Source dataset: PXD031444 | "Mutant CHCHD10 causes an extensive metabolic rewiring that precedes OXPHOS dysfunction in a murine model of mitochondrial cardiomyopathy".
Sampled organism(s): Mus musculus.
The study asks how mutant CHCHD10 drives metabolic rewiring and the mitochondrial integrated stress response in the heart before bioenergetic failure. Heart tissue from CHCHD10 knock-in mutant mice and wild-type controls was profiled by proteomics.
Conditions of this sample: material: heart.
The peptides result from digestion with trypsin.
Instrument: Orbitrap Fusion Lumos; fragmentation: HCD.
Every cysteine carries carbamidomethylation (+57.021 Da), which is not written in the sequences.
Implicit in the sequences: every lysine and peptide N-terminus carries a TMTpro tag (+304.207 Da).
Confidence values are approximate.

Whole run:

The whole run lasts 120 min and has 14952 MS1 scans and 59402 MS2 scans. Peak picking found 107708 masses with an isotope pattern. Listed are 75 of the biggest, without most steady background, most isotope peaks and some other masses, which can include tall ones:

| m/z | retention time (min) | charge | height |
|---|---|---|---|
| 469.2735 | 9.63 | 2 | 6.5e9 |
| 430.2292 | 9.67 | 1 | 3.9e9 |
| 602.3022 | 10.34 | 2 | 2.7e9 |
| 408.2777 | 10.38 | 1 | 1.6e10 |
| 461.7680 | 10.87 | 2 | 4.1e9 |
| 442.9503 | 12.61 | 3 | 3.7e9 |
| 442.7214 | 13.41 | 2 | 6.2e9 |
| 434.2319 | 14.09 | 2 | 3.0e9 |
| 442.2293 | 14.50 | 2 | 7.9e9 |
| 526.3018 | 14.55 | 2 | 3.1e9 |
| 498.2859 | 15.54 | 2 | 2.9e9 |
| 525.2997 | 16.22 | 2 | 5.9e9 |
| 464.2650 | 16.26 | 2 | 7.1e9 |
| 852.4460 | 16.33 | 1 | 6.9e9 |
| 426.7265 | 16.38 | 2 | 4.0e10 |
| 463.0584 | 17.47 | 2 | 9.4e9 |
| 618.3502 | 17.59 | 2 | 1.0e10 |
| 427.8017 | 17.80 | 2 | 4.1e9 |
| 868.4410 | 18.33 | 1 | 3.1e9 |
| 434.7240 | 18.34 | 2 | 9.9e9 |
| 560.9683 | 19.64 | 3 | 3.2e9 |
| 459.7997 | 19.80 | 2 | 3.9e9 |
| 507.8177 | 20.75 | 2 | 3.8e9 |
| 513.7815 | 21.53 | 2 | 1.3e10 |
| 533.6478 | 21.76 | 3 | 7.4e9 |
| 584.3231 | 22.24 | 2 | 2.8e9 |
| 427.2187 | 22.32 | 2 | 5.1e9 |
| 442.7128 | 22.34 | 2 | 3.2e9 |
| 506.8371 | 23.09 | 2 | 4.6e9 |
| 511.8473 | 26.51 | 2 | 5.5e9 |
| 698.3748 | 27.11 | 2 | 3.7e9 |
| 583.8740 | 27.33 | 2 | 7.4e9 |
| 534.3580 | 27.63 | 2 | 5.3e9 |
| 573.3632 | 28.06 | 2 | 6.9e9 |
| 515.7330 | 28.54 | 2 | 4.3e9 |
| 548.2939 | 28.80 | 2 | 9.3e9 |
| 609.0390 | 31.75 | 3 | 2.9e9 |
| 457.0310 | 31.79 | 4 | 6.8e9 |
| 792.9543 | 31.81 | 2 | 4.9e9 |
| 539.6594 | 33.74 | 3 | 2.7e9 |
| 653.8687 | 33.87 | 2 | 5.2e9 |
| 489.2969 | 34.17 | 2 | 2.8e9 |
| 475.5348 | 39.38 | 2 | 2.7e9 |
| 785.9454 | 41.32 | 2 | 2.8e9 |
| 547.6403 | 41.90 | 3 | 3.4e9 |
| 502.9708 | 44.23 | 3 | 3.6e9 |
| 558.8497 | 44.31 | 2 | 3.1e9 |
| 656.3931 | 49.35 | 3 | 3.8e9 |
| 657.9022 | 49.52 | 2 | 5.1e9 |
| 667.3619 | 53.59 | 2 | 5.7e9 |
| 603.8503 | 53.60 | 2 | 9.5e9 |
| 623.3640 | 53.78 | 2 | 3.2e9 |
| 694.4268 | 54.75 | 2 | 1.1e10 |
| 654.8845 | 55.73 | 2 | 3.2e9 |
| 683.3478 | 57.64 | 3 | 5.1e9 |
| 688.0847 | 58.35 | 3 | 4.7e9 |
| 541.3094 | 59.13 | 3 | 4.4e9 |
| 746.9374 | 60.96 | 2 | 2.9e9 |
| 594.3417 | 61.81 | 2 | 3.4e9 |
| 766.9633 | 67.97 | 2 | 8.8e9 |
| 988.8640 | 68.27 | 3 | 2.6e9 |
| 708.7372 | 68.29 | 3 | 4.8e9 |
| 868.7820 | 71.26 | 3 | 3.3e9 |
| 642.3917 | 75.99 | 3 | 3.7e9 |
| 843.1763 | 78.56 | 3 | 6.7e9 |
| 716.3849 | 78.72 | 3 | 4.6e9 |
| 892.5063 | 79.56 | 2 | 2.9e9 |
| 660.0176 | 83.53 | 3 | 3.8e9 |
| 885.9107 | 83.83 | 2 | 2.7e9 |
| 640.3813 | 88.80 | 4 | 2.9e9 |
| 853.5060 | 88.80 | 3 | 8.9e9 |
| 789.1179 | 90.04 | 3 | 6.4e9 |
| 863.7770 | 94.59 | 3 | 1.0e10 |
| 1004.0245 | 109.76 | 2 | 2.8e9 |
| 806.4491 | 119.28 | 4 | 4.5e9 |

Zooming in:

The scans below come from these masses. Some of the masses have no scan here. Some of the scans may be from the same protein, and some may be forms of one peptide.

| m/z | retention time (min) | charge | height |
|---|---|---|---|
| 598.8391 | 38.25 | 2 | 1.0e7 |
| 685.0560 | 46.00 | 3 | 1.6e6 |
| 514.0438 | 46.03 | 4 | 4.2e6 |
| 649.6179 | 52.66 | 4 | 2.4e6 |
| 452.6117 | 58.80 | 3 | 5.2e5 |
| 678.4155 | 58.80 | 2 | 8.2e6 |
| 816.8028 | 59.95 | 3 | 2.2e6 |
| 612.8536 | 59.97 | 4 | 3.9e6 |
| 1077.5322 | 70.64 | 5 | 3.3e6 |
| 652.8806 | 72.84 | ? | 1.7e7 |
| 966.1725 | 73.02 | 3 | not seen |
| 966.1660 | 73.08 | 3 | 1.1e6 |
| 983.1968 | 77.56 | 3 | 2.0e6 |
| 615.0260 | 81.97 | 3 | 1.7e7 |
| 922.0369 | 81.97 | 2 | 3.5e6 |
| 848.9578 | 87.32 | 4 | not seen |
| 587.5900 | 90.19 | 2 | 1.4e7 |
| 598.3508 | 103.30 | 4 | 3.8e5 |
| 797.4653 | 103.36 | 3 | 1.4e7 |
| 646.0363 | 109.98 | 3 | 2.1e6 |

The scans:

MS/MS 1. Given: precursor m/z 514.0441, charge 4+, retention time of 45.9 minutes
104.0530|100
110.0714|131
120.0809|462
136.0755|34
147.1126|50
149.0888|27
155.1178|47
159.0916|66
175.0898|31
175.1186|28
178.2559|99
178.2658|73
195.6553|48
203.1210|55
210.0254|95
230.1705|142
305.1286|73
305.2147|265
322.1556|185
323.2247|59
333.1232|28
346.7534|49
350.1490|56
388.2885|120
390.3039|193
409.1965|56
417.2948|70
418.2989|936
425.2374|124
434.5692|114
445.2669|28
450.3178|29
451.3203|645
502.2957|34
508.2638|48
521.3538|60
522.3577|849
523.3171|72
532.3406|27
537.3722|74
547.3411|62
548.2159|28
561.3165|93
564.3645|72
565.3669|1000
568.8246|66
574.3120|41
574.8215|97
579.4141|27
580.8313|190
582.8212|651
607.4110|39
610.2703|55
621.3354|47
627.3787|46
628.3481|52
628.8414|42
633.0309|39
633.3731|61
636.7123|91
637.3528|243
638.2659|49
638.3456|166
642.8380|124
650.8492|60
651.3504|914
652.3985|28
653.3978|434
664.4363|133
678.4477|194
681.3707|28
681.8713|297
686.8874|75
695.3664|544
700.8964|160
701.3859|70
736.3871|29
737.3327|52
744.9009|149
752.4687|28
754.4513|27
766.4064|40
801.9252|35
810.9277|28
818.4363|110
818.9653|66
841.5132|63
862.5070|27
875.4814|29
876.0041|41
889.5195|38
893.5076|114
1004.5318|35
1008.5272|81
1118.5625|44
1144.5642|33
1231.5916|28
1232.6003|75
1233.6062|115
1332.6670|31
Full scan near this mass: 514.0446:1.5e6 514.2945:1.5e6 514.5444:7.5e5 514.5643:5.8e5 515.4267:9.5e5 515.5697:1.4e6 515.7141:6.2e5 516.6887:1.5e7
Best match: IFVNDDRHVMAK - 0.99
From: Interleukin enhancer-binding factor 3 (Ilf3, Q9Z1X4)
Peaks accounted for: [(104.0530, "immonium M"), (110.0714, "immonium H"), (120.0809, "immonium F"), (305.2147, "tag ion"), (390.3039, "a(1)"), (409.1965, "int DRH"), (418.2989, "b(1)"), (434.5692, "b(8) 3+"), (445.2669, "y(5) 2+"), (451.3203, "y(1)"), (508.2638, "int DRHV"), (522.3577, "y(2)"), (523.3171, "y(6) 2+"), (537.3722, "a(2)"), (565.3669, "b(2)"), (574.3120, "b(7)-NH3 2+"), (580.8313, "y(7) 2+"), (582.8212, "b(7) 2+"), (638.3456, "y(8) 2+"), (642.8380, "b(8)-NH3 2+"), (651.3504, "b(8) 2+"), (653.3978, "y(3)"), (664.4363, "b(3)"), (695.3664, "y(9) 2+"), (736.3871, "y(10)-NH3 2+"), (744.9009, "y(10) 2+"), (752.4687, "y(4)"), (766.4064, "b(10) 2+"), (801.9252, "b(11) 2+"), (818.4363, "y(11) 2+"), (889.5195, "y(5)"), (893.5076, "b(5)"), (1008.5272, "b(6)")]

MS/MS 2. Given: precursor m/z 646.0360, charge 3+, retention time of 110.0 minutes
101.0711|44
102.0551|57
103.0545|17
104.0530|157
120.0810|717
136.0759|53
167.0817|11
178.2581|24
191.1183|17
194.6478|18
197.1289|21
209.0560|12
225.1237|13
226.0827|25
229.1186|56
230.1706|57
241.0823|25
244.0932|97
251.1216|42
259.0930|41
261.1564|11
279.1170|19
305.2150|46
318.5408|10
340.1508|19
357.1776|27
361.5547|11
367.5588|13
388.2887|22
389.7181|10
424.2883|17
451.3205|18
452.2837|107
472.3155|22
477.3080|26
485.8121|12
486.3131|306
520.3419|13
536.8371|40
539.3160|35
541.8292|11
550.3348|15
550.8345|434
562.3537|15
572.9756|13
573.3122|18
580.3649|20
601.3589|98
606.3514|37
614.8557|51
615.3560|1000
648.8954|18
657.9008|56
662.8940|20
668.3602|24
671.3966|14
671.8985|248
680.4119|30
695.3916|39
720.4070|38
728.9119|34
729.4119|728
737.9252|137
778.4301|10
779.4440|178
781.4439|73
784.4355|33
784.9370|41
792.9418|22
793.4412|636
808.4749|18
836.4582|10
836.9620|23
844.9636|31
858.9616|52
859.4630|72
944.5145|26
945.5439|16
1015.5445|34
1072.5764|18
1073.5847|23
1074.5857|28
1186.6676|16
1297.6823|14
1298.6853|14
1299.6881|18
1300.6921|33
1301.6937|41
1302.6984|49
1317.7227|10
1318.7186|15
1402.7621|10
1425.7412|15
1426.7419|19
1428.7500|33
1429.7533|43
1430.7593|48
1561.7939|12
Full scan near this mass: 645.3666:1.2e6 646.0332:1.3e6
Best match: FDTLYAILDEK - 0.90
From: RING-type E3 ubiquitin transferase (Trim63, F8VPZ1)
Peaks accounted for: [(102.0551, "immonium E"), (120.0810, "immonium F"), (136.0759, "immonium Y"), (305.2150, "tag ion"), (424.2883, "a(1)"), (451.3205, "y(1)"), (452.2837, "b(1)"), (539.3160, "a(2)"), (562.3537, "y(2)-H2O"), (580.3649, "y(2)"), (668.3602, "b(3)"), (695.3916, "y(3)"), (781.4439, "b(4)"), (808.4749, "y(4)"), (944.5145, "b(5)"), (1015.5445, "b(6)")]

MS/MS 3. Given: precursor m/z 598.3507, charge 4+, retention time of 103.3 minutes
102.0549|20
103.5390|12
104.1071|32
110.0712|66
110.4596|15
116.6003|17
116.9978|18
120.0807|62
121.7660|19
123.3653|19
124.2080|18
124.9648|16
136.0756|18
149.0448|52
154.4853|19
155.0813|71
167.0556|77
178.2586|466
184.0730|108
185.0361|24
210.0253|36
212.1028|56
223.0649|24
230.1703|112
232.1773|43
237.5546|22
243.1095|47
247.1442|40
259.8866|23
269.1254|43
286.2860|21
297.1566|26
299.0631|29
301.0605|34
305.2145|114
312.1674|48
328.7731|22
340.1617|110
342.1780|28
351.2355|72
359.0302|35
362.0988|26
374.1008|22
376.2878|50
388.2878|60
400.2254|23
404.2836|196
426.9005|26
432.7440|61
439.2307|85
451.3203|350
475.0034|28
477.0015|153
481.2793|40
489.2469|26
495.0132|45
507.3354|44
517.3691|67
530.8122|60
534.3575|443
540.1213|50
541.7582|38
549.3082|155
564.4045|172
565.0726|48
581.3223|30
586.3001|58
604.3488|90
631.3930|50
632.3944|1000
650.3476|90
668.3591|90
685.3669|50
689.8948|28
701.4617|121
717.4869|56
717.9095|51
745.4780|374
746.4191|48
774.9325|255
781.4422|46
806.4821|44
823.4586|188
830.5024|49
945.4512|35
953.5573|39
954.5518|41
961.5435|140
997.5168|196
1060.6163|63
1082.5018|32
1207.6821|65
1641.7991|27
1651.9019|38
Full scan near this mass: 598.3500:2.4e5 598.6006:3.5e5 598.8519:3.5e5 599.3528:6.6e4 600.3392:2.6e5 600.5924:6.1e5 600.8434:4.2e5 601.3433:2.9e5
Best match: VIDLPGGGAVFVMEHLK - 0.99
From: Fructosamine-3-kinase (Fn3k, Q9ER35)
Peaks accounted for: [(102.0549, "immonium E"), (110.0712, "immonium H"), (120.0807, "immonium F"), (155.0813, "int PG"), (212.1028, "int PGG"), (243.1095, "int GGGA"), (247.1442, "int VF"), (269.1254, "int PGGG"), (305.2145, "tag ion"), (340.1617, "int PGGGA"), (351.2355, "y(3) 2+"), (376.2878, "a(1)"), (404.2836, "b(1)"), (439.2307, "int PGGGAV"), (451.3203, "y(1)"), (481.2793, "y(5) 2+"), (517.3691, "b(2)"), (530.8122, "y(6) 2+"), (549.3082, "y(13) 3+"), (564.4045, "y(2)"), (604.3488, "y(7) 2+"), (632.3944, "b(3)"), (701.4617, "y(3)"), (717.4869, "a(4)"), (717.9095, "y(10) 2+"), (745.4780, "b(4)"), (746.4191, "y(11) 2+"), (774.9325, "y(12) 2+"), (823.4586, "y(13) 2+"), (830.5024, "y(4)"), (961.5435, "y(5)"), (1060.6163, "y(6)"), (1207.6821, "y(7)")]

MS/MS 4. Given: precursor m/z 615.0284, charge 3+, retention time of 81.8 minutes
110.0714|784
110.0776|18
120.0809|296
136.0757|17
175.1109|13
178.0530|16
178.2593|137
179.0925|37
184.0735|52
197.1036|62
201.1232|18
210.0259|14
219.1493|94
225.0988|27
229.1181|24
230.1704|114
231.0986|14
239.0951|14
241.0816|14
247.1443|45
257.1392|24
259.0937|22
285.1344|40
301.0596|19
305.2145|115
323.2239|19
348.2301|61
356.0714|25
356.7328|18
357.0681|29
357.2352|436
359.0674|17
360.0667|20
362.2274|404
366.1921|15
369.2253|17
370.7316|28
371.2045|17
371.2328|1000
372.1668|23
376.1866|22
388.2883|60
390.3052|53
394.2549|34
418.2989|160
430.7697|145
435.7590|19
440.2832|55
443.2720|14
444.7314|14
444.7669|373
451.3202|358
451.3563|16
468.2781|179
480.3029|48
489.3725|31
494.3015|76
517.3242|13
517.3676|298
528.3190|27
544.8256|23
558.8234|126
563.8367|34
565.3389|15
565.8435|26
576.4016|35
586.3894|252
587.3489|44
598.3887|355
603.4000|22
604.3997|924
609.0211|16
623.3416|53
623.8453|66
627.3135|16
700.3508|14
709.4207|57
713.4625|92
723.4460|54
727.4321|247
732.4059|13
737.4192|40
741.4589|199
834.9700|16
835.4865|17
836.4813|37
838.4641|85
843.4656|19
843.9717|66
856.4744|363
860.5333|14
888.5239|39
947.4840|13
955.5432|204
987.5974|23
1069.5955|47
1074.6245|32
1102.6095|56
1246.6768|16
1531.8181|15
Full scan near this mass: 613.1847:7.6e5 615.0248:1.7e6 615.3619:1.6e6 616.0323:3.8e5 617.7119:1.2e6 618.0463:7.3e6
Best match: LVSHFVEEFK - 0.99
From: Heat shock 70 kDa protein 1A (Hspa1a, Q61696) (or a close relative)
Peaks accounted for: [(110.0714, "immonium H"), (120.0809, "immonium F"), (197.1036, "int SH-CO"), (201.1232, "int VE-CO"), (219.1493, "int FV-CO"), (225.0988, "int SH"), (229.1181, "int VE"), (231.0986, "int EE-CO"), (241.0816, "int EE-H2O"), (247.1443, "int FV"), (257.1392, "int HF-CO"), (259.0937, "int EE"), (285.1344, "int HF"), (305.2145, "tag ion"), (362.2274, "b(4)-H2O 2+"), (371.2328, "b(4) 2+"), (372.1668, "int SHF"), (376.1866, "int FVE"), (390.3052, "a(1)"), (418.2989, "b(1)"), (435.7590, "b(5)-H2O 2+"), (444.7669, "b(5) 2+"), (451.3202, "y(1)"), (489.3725, "a(2)"), (494.3015, "b(6) 2+"), (517.3676, "b(2)"), (558.8234, "b(7) 2+"), (576.4016, "a(3)"), (586.3894, "b(3)-H2O"), (598.3887, "y(2)"), (604.3997, "b(3)"), (609.0211, "p-H2O 3+"), (623.3416, "b(8) 2+"), (623.8453, "b(8) 2+ isotope"), (709.4207, "y(3)-H2O"), (713.4625, "a(4)"), (723.4460, "b(4)-H2O"), (727.4321, "y(3)"), (741.4589, "b(4)"), (838.4641, "y(4)-H2O"), (856.4744, "y(4)"), (860.5333, "a(5)"), (888.5239, "b(5)"), (955.5432, "y(5)"), (987.5974, "b(6)"), (1102.6095, "y(6)")]

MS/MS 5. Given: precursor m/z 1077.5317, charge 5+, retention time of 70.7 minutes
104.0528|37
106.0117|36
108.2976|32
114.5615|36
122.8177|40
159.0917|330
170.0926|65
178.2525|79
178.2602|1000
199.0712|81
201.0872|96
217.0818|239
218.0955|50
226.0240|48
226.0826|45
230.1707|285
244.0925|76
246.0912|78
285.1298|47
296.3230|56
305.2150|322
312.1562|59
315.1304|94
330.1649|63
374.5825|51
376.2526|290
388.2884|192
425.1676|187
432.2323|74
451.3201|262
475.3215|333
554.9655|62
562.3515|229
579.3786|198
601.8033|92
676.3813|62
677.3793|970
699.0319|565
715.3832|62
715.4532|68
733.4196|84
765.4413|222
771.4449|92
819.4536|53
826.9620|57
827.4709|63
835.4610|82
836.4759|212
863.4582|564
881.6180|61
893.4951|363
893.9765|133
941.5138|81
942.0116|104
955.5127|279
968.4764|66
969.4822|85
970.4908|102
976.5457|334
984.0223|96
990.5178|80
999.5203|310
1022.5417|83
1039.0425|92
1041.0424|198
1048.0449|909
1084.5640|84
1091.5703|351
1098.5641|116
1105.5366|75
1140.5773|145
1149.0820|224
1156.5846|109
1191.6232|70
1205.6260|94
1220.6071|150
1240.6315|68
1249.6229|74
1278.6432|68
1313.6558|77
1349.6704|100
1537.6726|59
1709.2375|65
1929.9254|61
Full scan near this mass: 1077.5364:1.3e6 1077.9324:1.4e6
Best match: AVSDWIDEQEKGNSELSEAENMDTPPDDESKEGAGEQK isolated at M+2 - 0.80; alternatively AVSDWIDEQEKGNSELSEAEN(+0.98)MDTPPDDESKEGAGEQK isolated at M+1 - 0.20
A deamidated peptide is hard to tell from a heavier isotope of the unmodified one.
From: Interleukin enhancer-binding factor 3 (Ilf3, Q9Z1X4)
Peaks accounted for (first sequence): [(104.0528, "immonium M"), (159.0917, "immonium W"), (199.0712, "int SE-H2O"), (201.0872, "int EA"), (217.0818, "int SE"), (218.0955, "int NM-CO"), (226.0826, "int EN-H2O"), (244.0925, "int EN"), (246.0912, "int NM"), (305.2150, "tag ion"), (312.1562, "int SEL-H2O"), (315.1304, "int AEN"), (330.1649, "int SEL"), (376.2526, "b(1)"), (425.1676, "int PPDD"), (451.3201, "y(1)"), (475.3215, "b(2)"), (562.3515, "b(3)"), (579.3786, "y(2)"), (677.3793, "b(4)"), (699.0319, "y(14) 3+"), (733.4196, "int EKGN"), (765.4413, "y(4)"), (771.4449, "y(9) 2+"), (819.4536, "y(5)-NH3"), (826.9620, "y(10)-H2O 2+"), (827.4709, "y(10)-H2O 2+ isotope"), (835.4610, "a(5)"), (836.4759, "y(5)"), (863.4582, "b(5)"), (893.4951, "y(6)"), (955.5127, "b(11) 2+"), (976.5457, "b(6)"), (984.0223, "b(12) 2+"), (990.5178, "y(13)-H2O 2+"), (999.5203, "y(13) 2+"), (1022.5417, "y(7)"), (1039.0425, "y(14)-H2O 2+"), (1041.0424, "b(13) 2+"), (1048.0449, "y(14) 2+"), (1084.5640, "b(14) 2+"), (1091.5703, "b(7)"), (1098.5641, "y(15) 2+"), (1140.5773, "b(15)-NH3 2+"), (1149.0820, "b(15) 2+"), (1205.6260, "b(16) 2+"), (1220.6071, "b(8)"), (1240.6315, "b(17)-NH3 2+"), (1313.6558, "b(18) 2+")]

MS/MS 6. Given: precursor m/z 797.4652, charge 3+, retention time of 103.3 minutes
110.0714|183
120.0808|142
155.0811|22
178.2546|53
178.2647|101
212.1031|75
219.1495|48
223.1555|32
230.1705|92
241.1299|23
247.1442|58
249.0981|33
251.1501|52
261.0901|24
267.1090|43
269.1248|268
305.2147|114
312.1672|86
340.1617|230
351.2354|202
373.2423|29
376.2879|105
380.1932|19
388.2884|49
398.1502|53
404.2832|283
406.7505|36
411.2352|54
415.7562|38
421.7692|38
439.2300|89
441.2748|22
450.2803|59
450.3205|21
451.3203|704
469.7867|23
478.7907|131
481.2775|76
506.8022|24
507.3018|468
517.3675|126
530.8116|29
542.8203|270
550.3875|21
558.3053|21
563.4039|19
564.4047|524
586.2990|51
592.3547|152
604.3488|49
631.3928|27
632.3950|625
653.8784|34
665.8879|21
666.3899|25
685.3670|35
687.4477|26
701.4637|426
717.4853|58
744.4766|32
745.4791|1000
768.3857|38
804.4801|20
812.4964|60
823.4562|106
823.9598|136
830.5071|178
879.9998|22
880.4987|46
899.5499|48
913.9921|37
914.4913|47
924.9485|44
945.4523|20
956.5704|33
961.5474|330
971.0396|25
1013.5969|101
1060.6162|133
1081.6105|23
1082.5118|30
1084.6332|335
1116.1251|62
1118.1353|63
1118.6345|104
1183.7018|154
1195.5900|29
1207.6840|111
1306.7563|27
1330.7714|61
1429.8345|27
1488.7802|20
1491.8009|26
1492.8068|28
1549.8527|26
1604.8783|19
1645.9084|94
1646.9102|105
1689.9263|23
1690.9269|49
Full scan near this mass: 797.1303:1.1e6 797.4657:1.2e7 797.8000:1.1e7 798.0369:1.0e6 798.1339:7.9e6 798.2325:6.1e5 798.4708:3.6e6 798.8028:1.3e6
The same neutral mass as scan 3, at another charge and at about the same time. The peaks in common include scan 3's y(4), y(5), y(5) 2+, y(6), y(6) 2+, y(7), y(7) 2+ and y(13) 2+.
Best match: VIDLPGGGAVFVMEHLK - 0.99
From: Fructosamine-3-kinase (Fn3k, Q9ER35)
Peaks accounted for: [(110.0714, "immonium H"), (120.0808, "immonium F"), (155.0811, "int PG"), (212.1031, "int PGG"), (219.1495, "int VF-CO"), (223.1555, "int HL-CO"), (247.1442, "int VF"), (249.0981, "int EH-H2O"), (251.1501, "int HL"), (261.0901, "int ME"), (267.1090, "int EH"), (269.1248, "int PGGG"), (305.2147, "tag ion"), (340.1617, "int PGGGA"), (351.2354, "y(3) 2+"), (376.2879, "a(1)"), (380.1932, "int EHL"), (398.1502, "int MEH"), (404.2832, "b(1)"), (406.7505, "y(4)-H2O 2+"), (415.7562, "y(4) 2+"), (439.2300, "int PGGGAV"), (451.3203, "y(1)"), (481.2775, "y(5) 2+"), (517.3675, "b(2)"), (530.8116, "y(6) 2+"), (564.4047, "y(2)"), (604.3488, "y(7) 2+"), (632.3950, "b(3)"), (653.8784, "y(8) 2+"), (701.4637, "y(3)"), (717.4853, "a(4)"), (745.4791, "b(4)"), (812.4964, "y(4)-H2O"), (823.4562, "y(13) 2+"), (823.9598, "y(13) 2+ isotope"), (830.5071, "y(4)"), (879.9998, "y(14) 2+"), (880.4987, "y(14) 2+ isotope"), (899.5499, "b(6)"), (913.9921, "b(15) 2+"), (914.4913, "b(15) 2+ isotope"), (956.5704, "b(7)"), (961.5474, "y(5)"), (1013.5969, "b(8)"), (1060.6162, "y(6)"), (1084.6332, "b(9)"), (1183.7018, "b(10)"), (1207.6840, "y(7)"), (1306.7563, "y(8)"), (1330.7714, "b(11)"), (1429.8345, "b(12)"), (1645.9084, "y(13)"), (1646.9102, "y(13) isotope"), (1689.9263, "b(14)")]

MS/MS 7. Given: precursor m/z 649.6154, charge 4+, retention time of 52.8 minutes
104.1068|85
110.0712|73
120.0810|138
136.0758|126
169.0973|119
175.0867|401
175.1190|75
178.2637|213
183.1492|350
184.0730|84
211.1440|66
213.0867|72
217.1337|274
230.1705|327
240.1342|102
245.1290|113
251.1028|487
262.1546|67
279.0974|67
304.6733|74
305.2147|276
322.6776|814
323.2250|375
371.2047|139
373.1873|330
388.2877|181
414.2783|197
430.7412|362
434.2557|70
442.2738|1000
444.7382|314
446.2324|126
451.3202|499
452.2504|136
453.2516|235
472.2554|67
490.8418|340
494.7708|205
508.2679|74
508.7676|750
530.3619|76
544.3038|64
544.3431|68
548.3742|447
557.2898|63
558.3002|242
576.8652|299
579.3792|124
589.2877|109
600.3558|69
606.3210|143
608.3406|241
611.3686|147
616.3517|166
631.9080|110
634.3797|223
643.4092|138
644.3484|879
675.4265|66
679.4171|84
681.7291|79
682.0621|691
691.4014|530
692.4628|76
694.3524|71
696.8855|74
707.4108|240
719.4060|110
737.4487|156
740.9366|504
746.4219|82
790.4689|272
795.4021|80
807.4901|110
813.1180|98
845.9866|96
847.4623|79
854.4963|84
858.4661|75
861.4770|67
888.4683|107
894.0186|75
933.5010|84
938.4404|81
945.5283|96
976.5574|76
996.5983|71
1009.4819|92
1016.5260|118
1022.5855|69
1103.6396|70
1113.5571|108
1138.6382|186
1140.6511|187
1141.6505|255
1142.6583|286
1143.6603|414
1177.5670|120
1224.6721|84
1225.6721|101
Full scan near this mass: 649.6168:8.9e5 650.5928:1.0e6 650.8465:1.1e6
Best match: HW(+15.99)PFQVVNDGDKPK - 0.40
From: Heat shock 70 kDa protein 1A (Hspa1a, Q61696) (or a close relative), if the peptide is right
Peaks accounted for: [(110.0712, "immonium H"), (120.0810, "immonium F"), (217.1337, "int PF-CO"), (245.1290, "int PF"), (305.2147, "tag ion"), (322.6776, "b(2) 2+"), (371.2047, "b(3) 2+"), (373.1873, "int PFQ"), (414.2783, "a(1)"), (442.2738, "b(1)"), (444.7382, "b(4) 2+"), (451.3202, "y(1)"), (472.2554, "int PFQV"), (490.8418, "y(3) 2+"), (508.7676, "b(5) 2+"), (530.3619, "y(2)-H2O"), (548.3742, "y(2)"), (558.3002, "b(6) 2+"), (576.8652, "y(5) 2+"), (616.3517, "a(2)"), (634.3797, "y(6) 2+"), (644.3484, "b(2)"), (691.4014, "y(7) 2+"), (740.9366, "y(8) 2+"), (790.4689, "y(9) 2+"), (845.9866, "y(10)-NH3 2+"), (854.4963, "y(10) 2+"), (888.4683, "b(4)"), (976.5574, "y(12) 2+"), (1016.5260, "b(5)")]

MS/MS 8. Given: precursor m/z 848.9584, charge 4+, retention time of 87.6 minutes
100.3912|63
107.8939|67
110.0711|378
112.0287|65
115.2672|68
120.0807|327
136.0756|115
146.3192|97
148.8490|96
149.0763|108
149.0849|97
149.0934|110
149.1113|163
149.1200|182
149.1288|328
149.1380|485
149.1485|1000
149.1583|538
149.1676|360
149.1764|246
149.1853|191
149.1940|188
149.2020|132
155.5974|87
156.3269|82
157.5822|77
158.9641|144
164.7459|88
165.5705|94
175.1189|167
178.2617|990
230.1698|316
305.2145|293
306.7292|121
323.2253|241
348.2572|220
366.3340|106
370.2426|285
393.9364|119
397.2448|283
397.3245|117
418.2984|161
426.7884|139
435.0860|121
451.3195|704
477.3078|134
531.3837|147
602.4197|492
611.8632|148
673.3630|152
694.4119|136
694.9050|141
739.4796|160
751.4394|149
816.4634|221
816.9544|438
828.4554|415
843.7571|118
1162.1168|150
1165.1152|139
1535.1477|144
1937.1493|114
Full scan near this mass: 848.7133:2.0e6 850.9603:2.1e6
Best match: ILAHLTGTEFMQDPDEEFMKK - 0.90
From: Isoform 2 of PDZ and LIM domain protein 7 (Pdlim7, Q3TJD7-2) (or a close relative)
Peaks accounted for: [(110.0711, "immonium H"), (120.0807, "immonium F"), (305.2145, "tag ion"), (370.2426, "b(4) 2+"), (418.2984, "b(1)"), (426.7884, "b(5) 2+"), (451.3195, "y(1)"), (477.3078, "b(6) 2+"), (531.3837, "b(2)"), (602.4197, "b(3)"), (611.8632, "b(9)-H2O 2+"), (739.4796, "b(4)")]

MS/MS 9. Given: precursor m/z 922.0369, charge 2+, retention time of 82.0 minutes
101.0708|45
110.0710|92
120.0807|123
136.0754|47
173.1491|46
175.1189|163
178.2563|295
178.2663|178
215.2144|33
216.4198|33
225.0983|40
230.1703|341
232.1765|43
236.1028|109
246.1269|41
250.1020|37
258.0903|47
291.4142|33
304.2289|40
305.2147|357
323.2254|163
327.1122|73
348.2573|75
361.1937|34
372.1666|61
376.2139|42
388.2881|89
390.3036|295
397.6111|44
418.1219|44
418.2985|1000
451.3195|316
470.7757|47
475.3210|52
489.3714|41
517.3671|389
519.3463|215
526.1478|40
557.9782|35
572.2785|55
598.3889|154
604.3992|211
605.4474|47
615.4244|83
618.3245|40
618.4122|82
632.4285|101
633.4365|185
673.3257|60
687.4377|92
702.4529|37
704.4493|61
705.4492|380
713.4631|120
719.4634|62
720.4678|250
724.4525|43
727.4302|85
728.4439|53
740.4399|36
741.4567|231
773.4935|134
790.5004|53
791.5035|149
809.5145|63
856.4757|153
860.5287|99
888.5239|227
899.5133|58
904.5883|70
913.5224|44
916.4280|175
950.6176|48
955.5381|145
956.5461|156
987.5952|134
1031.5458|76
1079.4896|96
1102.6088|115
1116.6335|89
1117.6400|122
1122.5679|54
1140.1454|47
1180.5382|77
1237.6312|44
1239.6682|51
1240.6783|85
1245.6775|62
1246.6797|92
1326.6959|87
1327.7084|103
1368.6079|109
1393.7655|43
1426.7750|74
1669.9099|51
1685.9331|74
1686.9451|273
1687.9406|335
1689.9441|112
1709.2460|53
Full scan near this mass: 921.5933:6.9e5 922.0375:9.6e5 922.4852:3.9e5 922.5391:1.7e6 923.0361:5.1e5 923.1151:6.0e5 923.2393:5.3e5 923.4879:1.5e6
The same neutral mass as scan 4, in a different charge state and at about the same time. The peaks in common include scan 4's b(5), b(6), y(1), y(2), y(3), y(4), y(5) and y(6).
Best match: LVSHFVEEFK - 0.99
From: Heat shock 70 kDa protein 1A (Hspa1a, Q61696) (or a close relative)
Peaks accounted for: [(110.0710, "immonium H"), (120.0807, "immonium F"), (305.2147, "tag ion"), (372.1666, "int SHF"), (390.3036, "a(1)"), (418.2985, "b(1)"), (451.3195, "y(1)"), (489.3714, "a(2)"), (517.3671, "b(2)"), (598.3889, "y(2)"), (604.3992, "b(3)"), (713.4631, "a(4)"), (727.4302, "y(3)"), (741.4567, "b(4)"), (856.4757, "y(4)"), (860.5287, "a(5)"), (888.5239, "b(5)"), (913.5224, "p-NH3 2+"), (955.5381, "y(5)"), (956.5461, "y(5) isotope"), (987.5952, "b(6)"), (1102.6088, "y(6)"), (1116.6335, "b(7)"), (1117.6400, "b(7) isotope"), (1239.6682, "y(7)"), (1245.6775, "b(8)"), (1246.6797, "b(8) isotope"), (1326.6959, "y(8)"), (1327.7084, "y(8) isotope")]

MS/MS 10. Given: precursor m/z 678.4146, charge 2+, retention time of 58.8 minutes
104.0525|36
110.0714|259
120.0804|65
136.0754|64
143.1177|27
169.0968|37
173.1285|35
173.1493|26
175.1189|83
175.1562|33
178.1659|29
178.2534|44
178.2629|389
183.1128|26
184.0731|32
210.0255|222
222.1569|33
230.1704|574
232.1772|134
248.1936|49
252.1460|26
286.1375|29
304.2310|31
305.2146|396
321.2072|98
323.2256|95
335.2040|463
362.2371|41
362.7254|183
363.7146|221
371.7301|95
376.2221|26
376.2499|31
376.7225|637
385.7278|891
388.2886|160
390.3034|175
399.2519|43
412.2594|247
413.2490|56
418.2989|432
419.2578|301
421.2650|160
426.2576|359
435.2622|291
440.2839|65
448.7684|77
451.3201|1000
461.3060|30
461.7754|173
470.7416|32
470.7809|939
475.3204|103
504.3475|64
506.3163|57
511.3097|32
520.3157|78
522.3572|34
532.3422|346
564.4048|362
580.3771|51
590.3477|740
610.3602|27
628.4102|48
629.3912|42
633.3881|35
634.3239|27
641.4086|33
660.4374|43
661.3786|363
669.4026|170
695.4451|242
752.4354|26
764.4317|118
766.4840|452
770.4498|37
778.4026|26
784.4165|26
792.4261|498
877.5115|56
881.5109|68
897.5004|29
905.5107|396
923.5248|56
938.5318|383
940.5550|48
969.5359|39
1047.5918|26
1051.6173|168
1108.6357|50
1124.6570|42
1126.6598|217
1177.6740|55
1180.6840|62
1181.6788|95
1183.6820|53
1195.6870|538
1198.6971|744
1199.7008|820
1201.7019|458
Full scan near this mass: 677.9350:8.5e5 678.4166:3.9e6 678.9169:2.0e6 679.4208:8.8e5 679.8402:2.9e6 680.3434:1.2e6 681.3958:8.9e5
Best match: LGDAMLK - 0.99
From: F-box only protein 40 (Fbxo40, P62932)
Peaks accounted for: [(104.0525, "immonium M"), (305.2146, "tag ion"), (390.3034, "a(1)"), (418.2989, "b(1)"), (451.3201, "y(1)"), (475.3204, "b(2)"), (564.4048, "y(2)"), (590.3477, "b(3)"), (633.3881, "a(4)"), (661.3786, "b(4)"), (695.4451, "y(3)"), (764.4317, "a(5)"), (766.4840, "y(4)"), (792.4261, "b(5)"), (877.5115, "a(6)"), (881.5109, "y(5)"), (905.5107, "b(6)"), (938.5318, "y(6)")]

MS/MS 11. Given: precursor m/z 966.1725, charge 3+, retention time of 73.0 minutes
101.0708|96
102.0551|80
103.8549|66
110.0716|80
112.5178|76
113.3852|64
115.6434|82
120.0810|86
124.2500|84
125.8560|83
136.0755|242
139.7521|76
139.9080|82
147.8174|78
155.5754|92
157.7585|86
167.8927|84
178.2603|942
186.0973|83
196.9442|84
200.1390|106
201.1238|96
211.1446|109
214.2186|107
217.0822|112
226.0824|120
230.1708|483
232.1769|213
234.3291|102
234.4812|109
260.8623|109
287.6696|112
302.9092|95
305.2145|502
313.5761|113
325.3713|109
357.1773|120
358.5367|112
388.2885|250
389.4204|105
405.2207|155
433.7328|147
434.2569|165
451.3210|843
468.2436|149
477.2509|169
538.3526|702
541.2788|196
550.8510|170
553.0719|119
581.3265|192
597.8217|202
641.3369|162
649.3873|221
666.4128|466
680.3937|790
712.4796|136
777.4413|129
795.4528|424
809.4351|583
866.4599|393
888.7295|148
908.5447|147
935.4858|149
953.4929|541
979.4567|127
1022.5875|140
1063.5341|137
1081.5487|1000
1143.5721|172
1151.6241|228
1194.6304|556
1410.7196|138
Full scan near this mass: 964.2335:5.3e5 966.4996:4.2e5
Best match: EFVEGSQISEATYENLEQSK - 0.90
From: Melanoma inhibitory activity protein 2 (Mia2, Q91ZV0)
Peaks accounted for: [(101.0708, "immonium Q"), (102.0551, "immonium E"), (120.0810, "immonium F"), (136.0755, "immonium Y"), (201.1238, "int IS"), (217.0822, "int SE"), (305.2145, "tag ion"), (357.1773, "int ENL"), (434.2569, "b(1)"), (451.3210, "y(1)"), (538.3526, "y(2)"), (581.3265, "b(2)"), (649.3873, "y(3)-NH3"), (666.4128, "y(3)"), (680.3937, "b(3)"), (777.4413, "y(4)-H2O"), (795.4528, "y(4)"), (809.4351, "b(4)"), (866.4599, "b(5)"), (908.5447, "y(5)"), (935.4858, "b(6)-H2O"), (953.4929, "b(6)"), (1022.5875, "y(6)"), (1063.5341, "b(7)-H2O"), (1081.5487, "b(7)"), (1151.6241, "y(7)"), (1194.6304, "b(8)"), (1410.7196, "b(10)")]

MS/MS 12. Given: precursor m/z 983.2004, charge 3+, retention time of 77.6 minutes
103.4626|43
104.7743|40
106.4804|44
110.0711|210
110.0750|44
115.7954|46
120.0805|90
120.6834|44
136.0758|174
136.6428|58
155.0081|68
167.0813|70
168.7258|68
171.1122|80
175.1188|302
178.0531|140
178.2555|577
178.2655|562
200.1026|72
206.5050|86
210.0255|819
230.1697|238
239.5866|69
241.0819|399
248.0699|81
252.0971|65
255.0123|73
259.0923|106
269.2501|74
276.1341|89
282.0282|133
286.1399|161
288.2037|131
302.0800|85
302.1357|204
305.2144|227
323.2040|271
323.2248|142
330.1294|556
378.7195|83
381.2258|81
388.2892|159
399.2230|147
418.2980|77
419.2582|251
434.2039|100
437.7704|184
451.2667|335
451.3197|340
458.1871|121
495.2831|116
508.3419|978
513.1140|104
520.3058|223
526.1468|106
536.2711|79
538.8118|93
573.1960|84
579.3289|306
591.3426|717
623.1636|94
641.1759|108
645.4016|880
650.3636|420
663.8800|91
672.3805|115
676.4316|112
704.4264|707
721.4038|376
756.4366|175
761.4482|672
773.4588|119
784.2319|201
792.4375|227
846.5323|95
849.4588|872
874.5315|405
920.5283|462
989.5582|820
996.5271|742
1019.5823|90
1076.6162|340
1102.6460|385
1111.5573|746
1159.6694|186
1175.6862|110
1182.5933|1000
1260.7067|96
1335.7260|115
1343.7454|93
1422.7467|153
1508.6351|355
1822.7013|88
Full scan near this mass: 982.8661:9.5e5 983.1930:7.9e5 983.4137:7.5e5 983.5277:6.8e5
Best match: NTAIGIDLGTTYSCVGVFQHGK isolated at M+1 - 0.99
From: Heat shock 70 kDa protein 1A (Hspa1a, Q61696) (or a close relative)
Peaks accounted for: [(110.0711, "immonium H"), (120.0805, "immonium F"), (136.0758, "immonium Y"), (171.1122, "int IG"), (248.0699, "int SC"), (276.1341, "int FQ"), (286.1399, "int GID"), (305.2144, "tag ion"), (323.2040, "y(3) 2+"), (378.7195, "y(4)-NH3 2+"), (399.2230, "int IGID"), (419.2582, "b(1)"), (451.3197, "y(1)"), (508.3419, "y(2)"), (520.3058, "b(2)"), (538.8118, "y(7) 2+"), (591.3426, "b(3)"), (645.4016, "y(3)"), (676.4316, "a(4)"), (704.4264, "b(4)"), (756.4366, "y(4)-NH3"), (761.4482, "b(5)"), (773.4588, "y(4)"), (846.5323, "a(6)"), (874.5315, "b(6)"), (920.5283, "y(5)"), (989.5582, "b(7)"), (1076.6162, "y(7)"), (1102.6460, "b(8)"), (1159.6694, "b(9)"), (1175.6862, "y(8)"), (1260.7067, "b(10)"), (1335.7260, "y(9)"), (1343.7454, "b(11)-H2O"), (1422.7467, "y(10)")]

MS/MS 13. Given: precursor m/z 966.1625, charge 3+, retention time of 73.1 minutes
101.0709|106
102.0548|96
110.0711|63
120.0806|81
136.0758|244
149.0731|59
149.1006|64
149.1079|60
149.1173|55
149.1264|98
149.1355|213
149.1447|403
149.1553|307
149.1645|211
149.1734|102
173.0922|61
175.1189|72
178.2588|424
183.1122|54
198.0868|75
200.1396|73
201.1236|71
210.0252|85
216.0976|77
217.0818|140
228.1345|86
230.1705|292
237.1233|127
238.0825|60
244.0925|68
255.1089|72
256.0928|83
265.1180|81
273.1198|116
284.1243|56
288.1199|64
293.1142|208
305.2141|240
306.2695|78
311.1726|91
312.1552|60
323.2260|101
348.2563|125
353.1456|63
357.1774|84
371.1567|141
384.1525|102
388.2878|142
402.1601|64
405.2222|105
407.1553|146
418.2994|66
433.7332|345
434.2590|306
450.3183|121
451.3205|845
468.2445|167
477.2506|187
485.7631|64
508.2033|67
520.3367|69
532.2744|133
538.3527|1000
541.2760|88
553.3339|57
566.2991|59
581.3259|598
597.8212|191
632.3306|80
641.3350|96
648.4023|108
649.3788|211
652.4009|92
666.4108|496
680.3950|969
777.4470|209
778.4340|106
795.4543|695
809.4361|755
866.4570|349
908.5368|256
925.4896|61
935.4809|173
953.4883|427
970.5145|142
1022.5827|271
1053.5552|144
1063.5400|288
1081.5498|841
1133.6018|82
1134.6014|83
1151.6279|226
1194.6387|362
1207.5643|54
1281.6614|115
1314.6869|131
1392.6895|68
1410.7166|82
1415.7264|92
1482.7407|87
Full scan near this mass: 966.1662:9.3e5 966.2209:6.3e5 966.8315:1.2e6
Same precursor as scan 11 and at about the same time. Recurring here: that scan's b(10), y(1), y(2), y(3), y(4), y(5), y(6) and y(7).
Best match: EFVEGSQISEATYENLEQSK - 0.99
From: Melanoma inhibitory activity protein 2 (Mia2, Q91ZV0)
Peaks accounted for: [(101.0709, "immonium Q"), (102.0548, "immonium E"), (120.0806, "immonium F"), (136.0758, "immonium Y"), (173.0922, "int AT"), (183.1122, "int IS-H2O"), (198.0868, "int SQ-H2O"), (200.1396, "int NL-CO"), (201.1236, "int IS"), (216.0976, "int SQ"), (217.0818, "int SE"), (228.1345, "int NL"), (237.1233, "int TY-CO"), (244.0925, "int EN"), (255.1089, "int GSQ-H2O"), (265.1180, "int TY"), (273.1198, "int GSQ"), (288.1199, "int SEA"), (293.1142, "int YE"), (305.2141, "tag ion"), (357.1774, "int ENL"), (402.1601, "int EGSQ"), (407.1553, "int YEN"), (434.2590, "b(1)"), (451.3205, "y(1)"), (508.2033, "int TYEN"), (520.3367, "y(2)-H2O"), (538.3527, "y(2)"), (553.3339, "a(2)"), (581.3259, "b(2)"), (648.4023, "y(3)-H2O"), (649.3788, "y(3)-NH3"), (652.4009, "a(3)"), (666.4108, "y(3)"), (680.3950, "b(3)"), (777.4470, "y(4)-H2O"), (778.4340, "y(4)-NH3"), (795.4543, "y(4)"), (809.4361, "b(4)"), (866.4570, "b(5)"), (908.5368, "y(5)"), (935.4809, "b(6)-H2O"), (953.4883, "b(6)"), (1022.5827, "y(6)"), (1053.5552, "a(7)"), (1063.5400, "b(7)-H2O"), (1081.5498, "b(7)"), (1133.6018, "y(7)-H2O"), (1134.6014, "y(7)-NH3"), (1151.6279, "y(7)"), (1194.6387, "b(8)"), (1281.6614, "b(9)"), (1314.6869, "y(8)"), (1392.6895, "b(10)-H2O"), (1410.7166, "b(10)"), (1415.7264, "y(9)")]

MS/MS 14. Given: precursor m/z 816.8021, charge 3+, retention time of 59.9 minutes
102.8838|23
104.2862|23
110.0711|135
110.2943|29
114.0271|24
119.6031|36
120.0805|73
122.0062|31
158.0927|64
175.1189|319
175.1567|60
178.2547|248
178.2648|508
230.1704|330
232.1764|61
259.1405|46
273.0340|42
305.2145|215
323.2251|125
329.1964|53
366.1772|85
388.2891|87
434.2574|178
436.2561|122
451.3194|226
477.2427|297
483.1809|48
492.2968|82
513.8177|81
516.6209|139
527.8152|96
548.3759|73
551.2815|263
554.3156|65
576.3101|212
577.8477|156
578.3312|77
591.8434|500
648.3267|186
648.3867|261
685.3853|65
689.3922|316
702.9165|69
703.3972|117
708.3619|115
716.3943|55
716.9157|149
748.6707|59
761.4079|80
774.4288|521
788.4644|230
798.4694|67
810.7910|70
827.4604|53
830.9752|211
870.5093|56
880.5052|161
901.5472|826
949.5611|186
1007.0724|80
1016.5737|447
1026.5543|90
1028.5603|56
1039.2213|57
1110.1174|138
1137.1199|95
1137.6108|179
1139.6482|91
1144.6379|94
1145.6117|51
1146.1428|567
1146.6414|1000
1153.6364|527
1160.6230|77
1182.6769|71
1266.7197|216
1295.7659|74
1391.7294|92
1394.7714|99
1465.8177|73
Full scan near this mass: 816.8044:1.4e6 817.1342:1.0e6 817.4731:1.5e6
Best match: MDKAQIHDLVLVGGSTR - 0.99
From: Heat shock 70 kDa protein 1A (Hspa1a, Q61696) (or a close relative)
Peaks accounted for: [(110.0711, "immonium H"), (158.0927, "y(1)-NH3"), (175.1189, "y(1)"), (259.1405, "y(2)-NH3"), (305.2145, "tag ion"), (366.1772, "int IHD"), (436.2561, "b(1)"), (477.2427, "y(5)"), (492.2968, "b(3) 2+"), (527.8152, "b(4) 2+"), (551.2815, "b(2)"), (576.3101, "y(6)"), (591.8434, "b(5) 2+"), (648.3867, "b(6) 2+"), (689.3922, "y(7)"), (716.9157, "b(7) 2+"), (774.4288, "b(8) 2+"), (788.4644, "y(8)"), (810.7910, "p-H2O 3+"), (830.9752, "b(9) 2+"), (880.5052, "b(10) 2+"), (901.5472, "y(9)"), (949.5611, "y(15) 2+"), (1007.0724, "y(16) 2+"), (1016.5737, "y(10)"), (1153.6364, "y(11)"), (1182.6769, "b(5)"), (1266.7197, "y(12)"), (1295.7659, "b(6)"), (1394.7714, "y(13)"), (1465.8177, "y(14)")]

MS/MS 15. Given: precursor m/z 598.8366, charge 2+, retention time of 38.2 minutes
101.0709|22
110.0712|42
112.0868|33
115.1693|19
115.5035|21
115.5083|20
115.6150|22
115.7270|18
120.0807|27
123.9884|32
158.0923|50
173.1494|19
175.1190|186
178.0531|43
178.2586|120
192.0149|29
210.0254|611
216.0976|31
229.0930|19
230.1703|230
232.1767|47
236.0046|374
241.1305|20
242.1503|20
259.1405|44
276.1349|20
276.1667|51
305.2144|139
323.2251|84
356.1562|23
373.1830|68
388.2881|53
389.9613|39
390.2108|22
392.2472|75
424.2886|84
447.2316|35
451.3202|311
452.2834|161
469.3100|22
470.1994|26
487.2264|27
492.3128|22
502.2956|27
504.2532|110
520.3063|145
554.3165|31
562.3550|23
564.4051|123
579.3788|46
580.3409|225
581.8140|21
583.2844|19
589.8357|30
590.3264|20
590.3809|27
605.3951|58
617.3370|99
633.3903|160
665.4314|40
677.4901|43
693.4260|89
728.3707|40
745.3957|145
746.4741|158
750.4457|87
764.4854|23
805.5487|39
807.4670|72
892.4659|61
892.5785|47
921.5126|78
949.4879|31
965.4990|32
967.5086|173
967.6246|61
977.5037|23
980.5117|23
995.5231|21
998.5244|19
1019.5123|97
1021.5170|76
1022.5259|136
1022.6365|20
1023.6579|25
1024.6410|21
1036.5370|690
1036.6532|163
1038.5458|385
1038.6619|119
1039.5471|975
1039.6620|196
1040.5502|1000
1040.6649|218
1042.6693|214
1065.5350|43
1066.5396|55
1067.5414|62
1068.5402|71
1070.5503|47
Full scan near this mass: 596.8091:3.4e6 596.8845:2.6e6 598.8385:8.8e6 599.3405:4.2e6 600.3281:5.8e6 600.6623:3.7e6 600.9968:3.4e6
Best match: FQLGGNTR - 0.90
From: UPF0696 protein C11orf68 homolog (Bles03, Q8VD62)
Peaks accounted for: [(101.0709, "immonium Q"), (112.0868, "immonium R-NH3"), (120.0807, "immonium F"), (158.0923, "y(1)-NH3"), (175.1190, "y(1)"), (259.1405, "y(2)-NH3"), (276.1667, "y(2)"), (305.2144, "tag ion"), (373.1830, "y(3)-NH3"), (390.2108, "y(3)"), (424.2886, "a(1)"), (447.2316, "y(4)"), (452.2834, "b(1)"), (487.2264, "y(5)-NH3"), (504.2532, "y(5)"), (580.3409, "b(2)"), (589.8357, "p-H2O 2+"), (590.3264, "p-NH3 2+"), (617.3370, "y(6)"), (665.4314, "a(3)"), (693.4260, "b(3)"), (728.3707, "y(7)-NH3"), (745.3957, "y(7)"), (750.4457, "b(4)"), (807.4670, "b(5)"), (921.5126, "b(6)")]

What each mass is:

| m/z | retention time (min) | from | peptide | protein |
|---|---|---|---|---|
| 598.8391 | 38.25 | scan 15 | FQLGGNTR | Bles03 |
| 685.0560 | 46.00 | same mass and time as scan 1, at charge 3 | IFVNDDRHVMAK | Ilf3 |
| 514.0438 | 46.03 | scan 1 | IFVNDDRHVMAK | Ilf3 |
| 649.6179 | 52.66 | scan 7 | HW(+15.99)PFQVVNDGDKPK (only a guess) | Hspa1a (or a close relative), if the peptide is right |
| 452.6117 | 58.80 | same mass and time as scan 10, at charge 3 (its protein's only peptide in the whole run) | LGDAMLK | Fbxo40 (rests on one peptide) |
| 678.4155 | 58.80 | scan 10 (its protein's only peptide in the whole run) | LGDAMLK | Fbxo40 (rests on one peptide) |
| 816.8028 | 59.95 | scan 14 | MDKAQIHDLVLVGGSTR | Hspa1a (or a close relative) |
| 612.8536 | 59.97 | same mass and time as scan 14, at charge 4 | MDKAQIHDLVLVGGSTR | Hspa1a (or a close relative) |
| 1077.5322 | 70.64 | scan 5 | AVSDWIDEQEKGNSELSEAENMDTPPDDESKEGAGEQK isolated at M+2 (uncertain) | Ilf3 |
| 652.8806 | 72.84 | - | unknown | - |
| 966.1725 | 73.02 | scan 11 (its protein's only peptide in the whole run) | EFVEGSQISEATYENLEQSK | Mia2 (rests on one peptide) |
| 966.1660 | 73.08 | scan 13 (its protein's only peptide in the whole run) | EFVEGSQISEATYENLEQSK | Mia2 (rests on one peptide) |
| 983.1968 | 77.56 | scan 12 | NTAIGIDLGTTYSCVGVFQHGK isolated at M+1 | Hspa1a (or a close relative) |
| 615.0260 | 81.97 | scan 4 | LVSHFVEEFK | Hspa1a (or a close relative) |
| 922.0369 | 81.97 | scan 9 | LVSHFVEEFK | Hspa1a (or a close relative) |
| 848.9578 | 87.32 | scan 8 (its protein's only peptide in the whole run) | ILAHLTGTEFMQDPDEEFMKK | Pdlim7 (or a close relative) (rests on one peptide) |
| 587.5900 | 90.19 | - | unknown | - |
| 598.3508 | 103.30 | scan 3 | VIDLPGGGAVFVMEHLK | Fn3k |
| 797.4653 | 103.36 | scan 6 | VIDLPGGGAVFVMEHLK | Fn3k |
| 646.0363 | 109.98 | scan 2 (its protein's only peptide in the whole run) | FDTLYAILDEK | Trim63 (rests on one peptide) |

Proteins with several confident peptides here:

- Scans 1 and 5: 2 peptides of Interleukin enhancer-binding factor 3 (Ilf3, Q9Z1X4). These scans cover residues 6-17 and 44-81 of its 898 residues.
- Scans 4, 9, 12 and 14: 3 peptides of Heat shock 70 kDa protein 1A (Hspa1a, Q61696). These scans cover residues 4-25, 237-246 and 326-342 of its 641 residues. Each could also come from a close relative. Scan 7 may belong here too.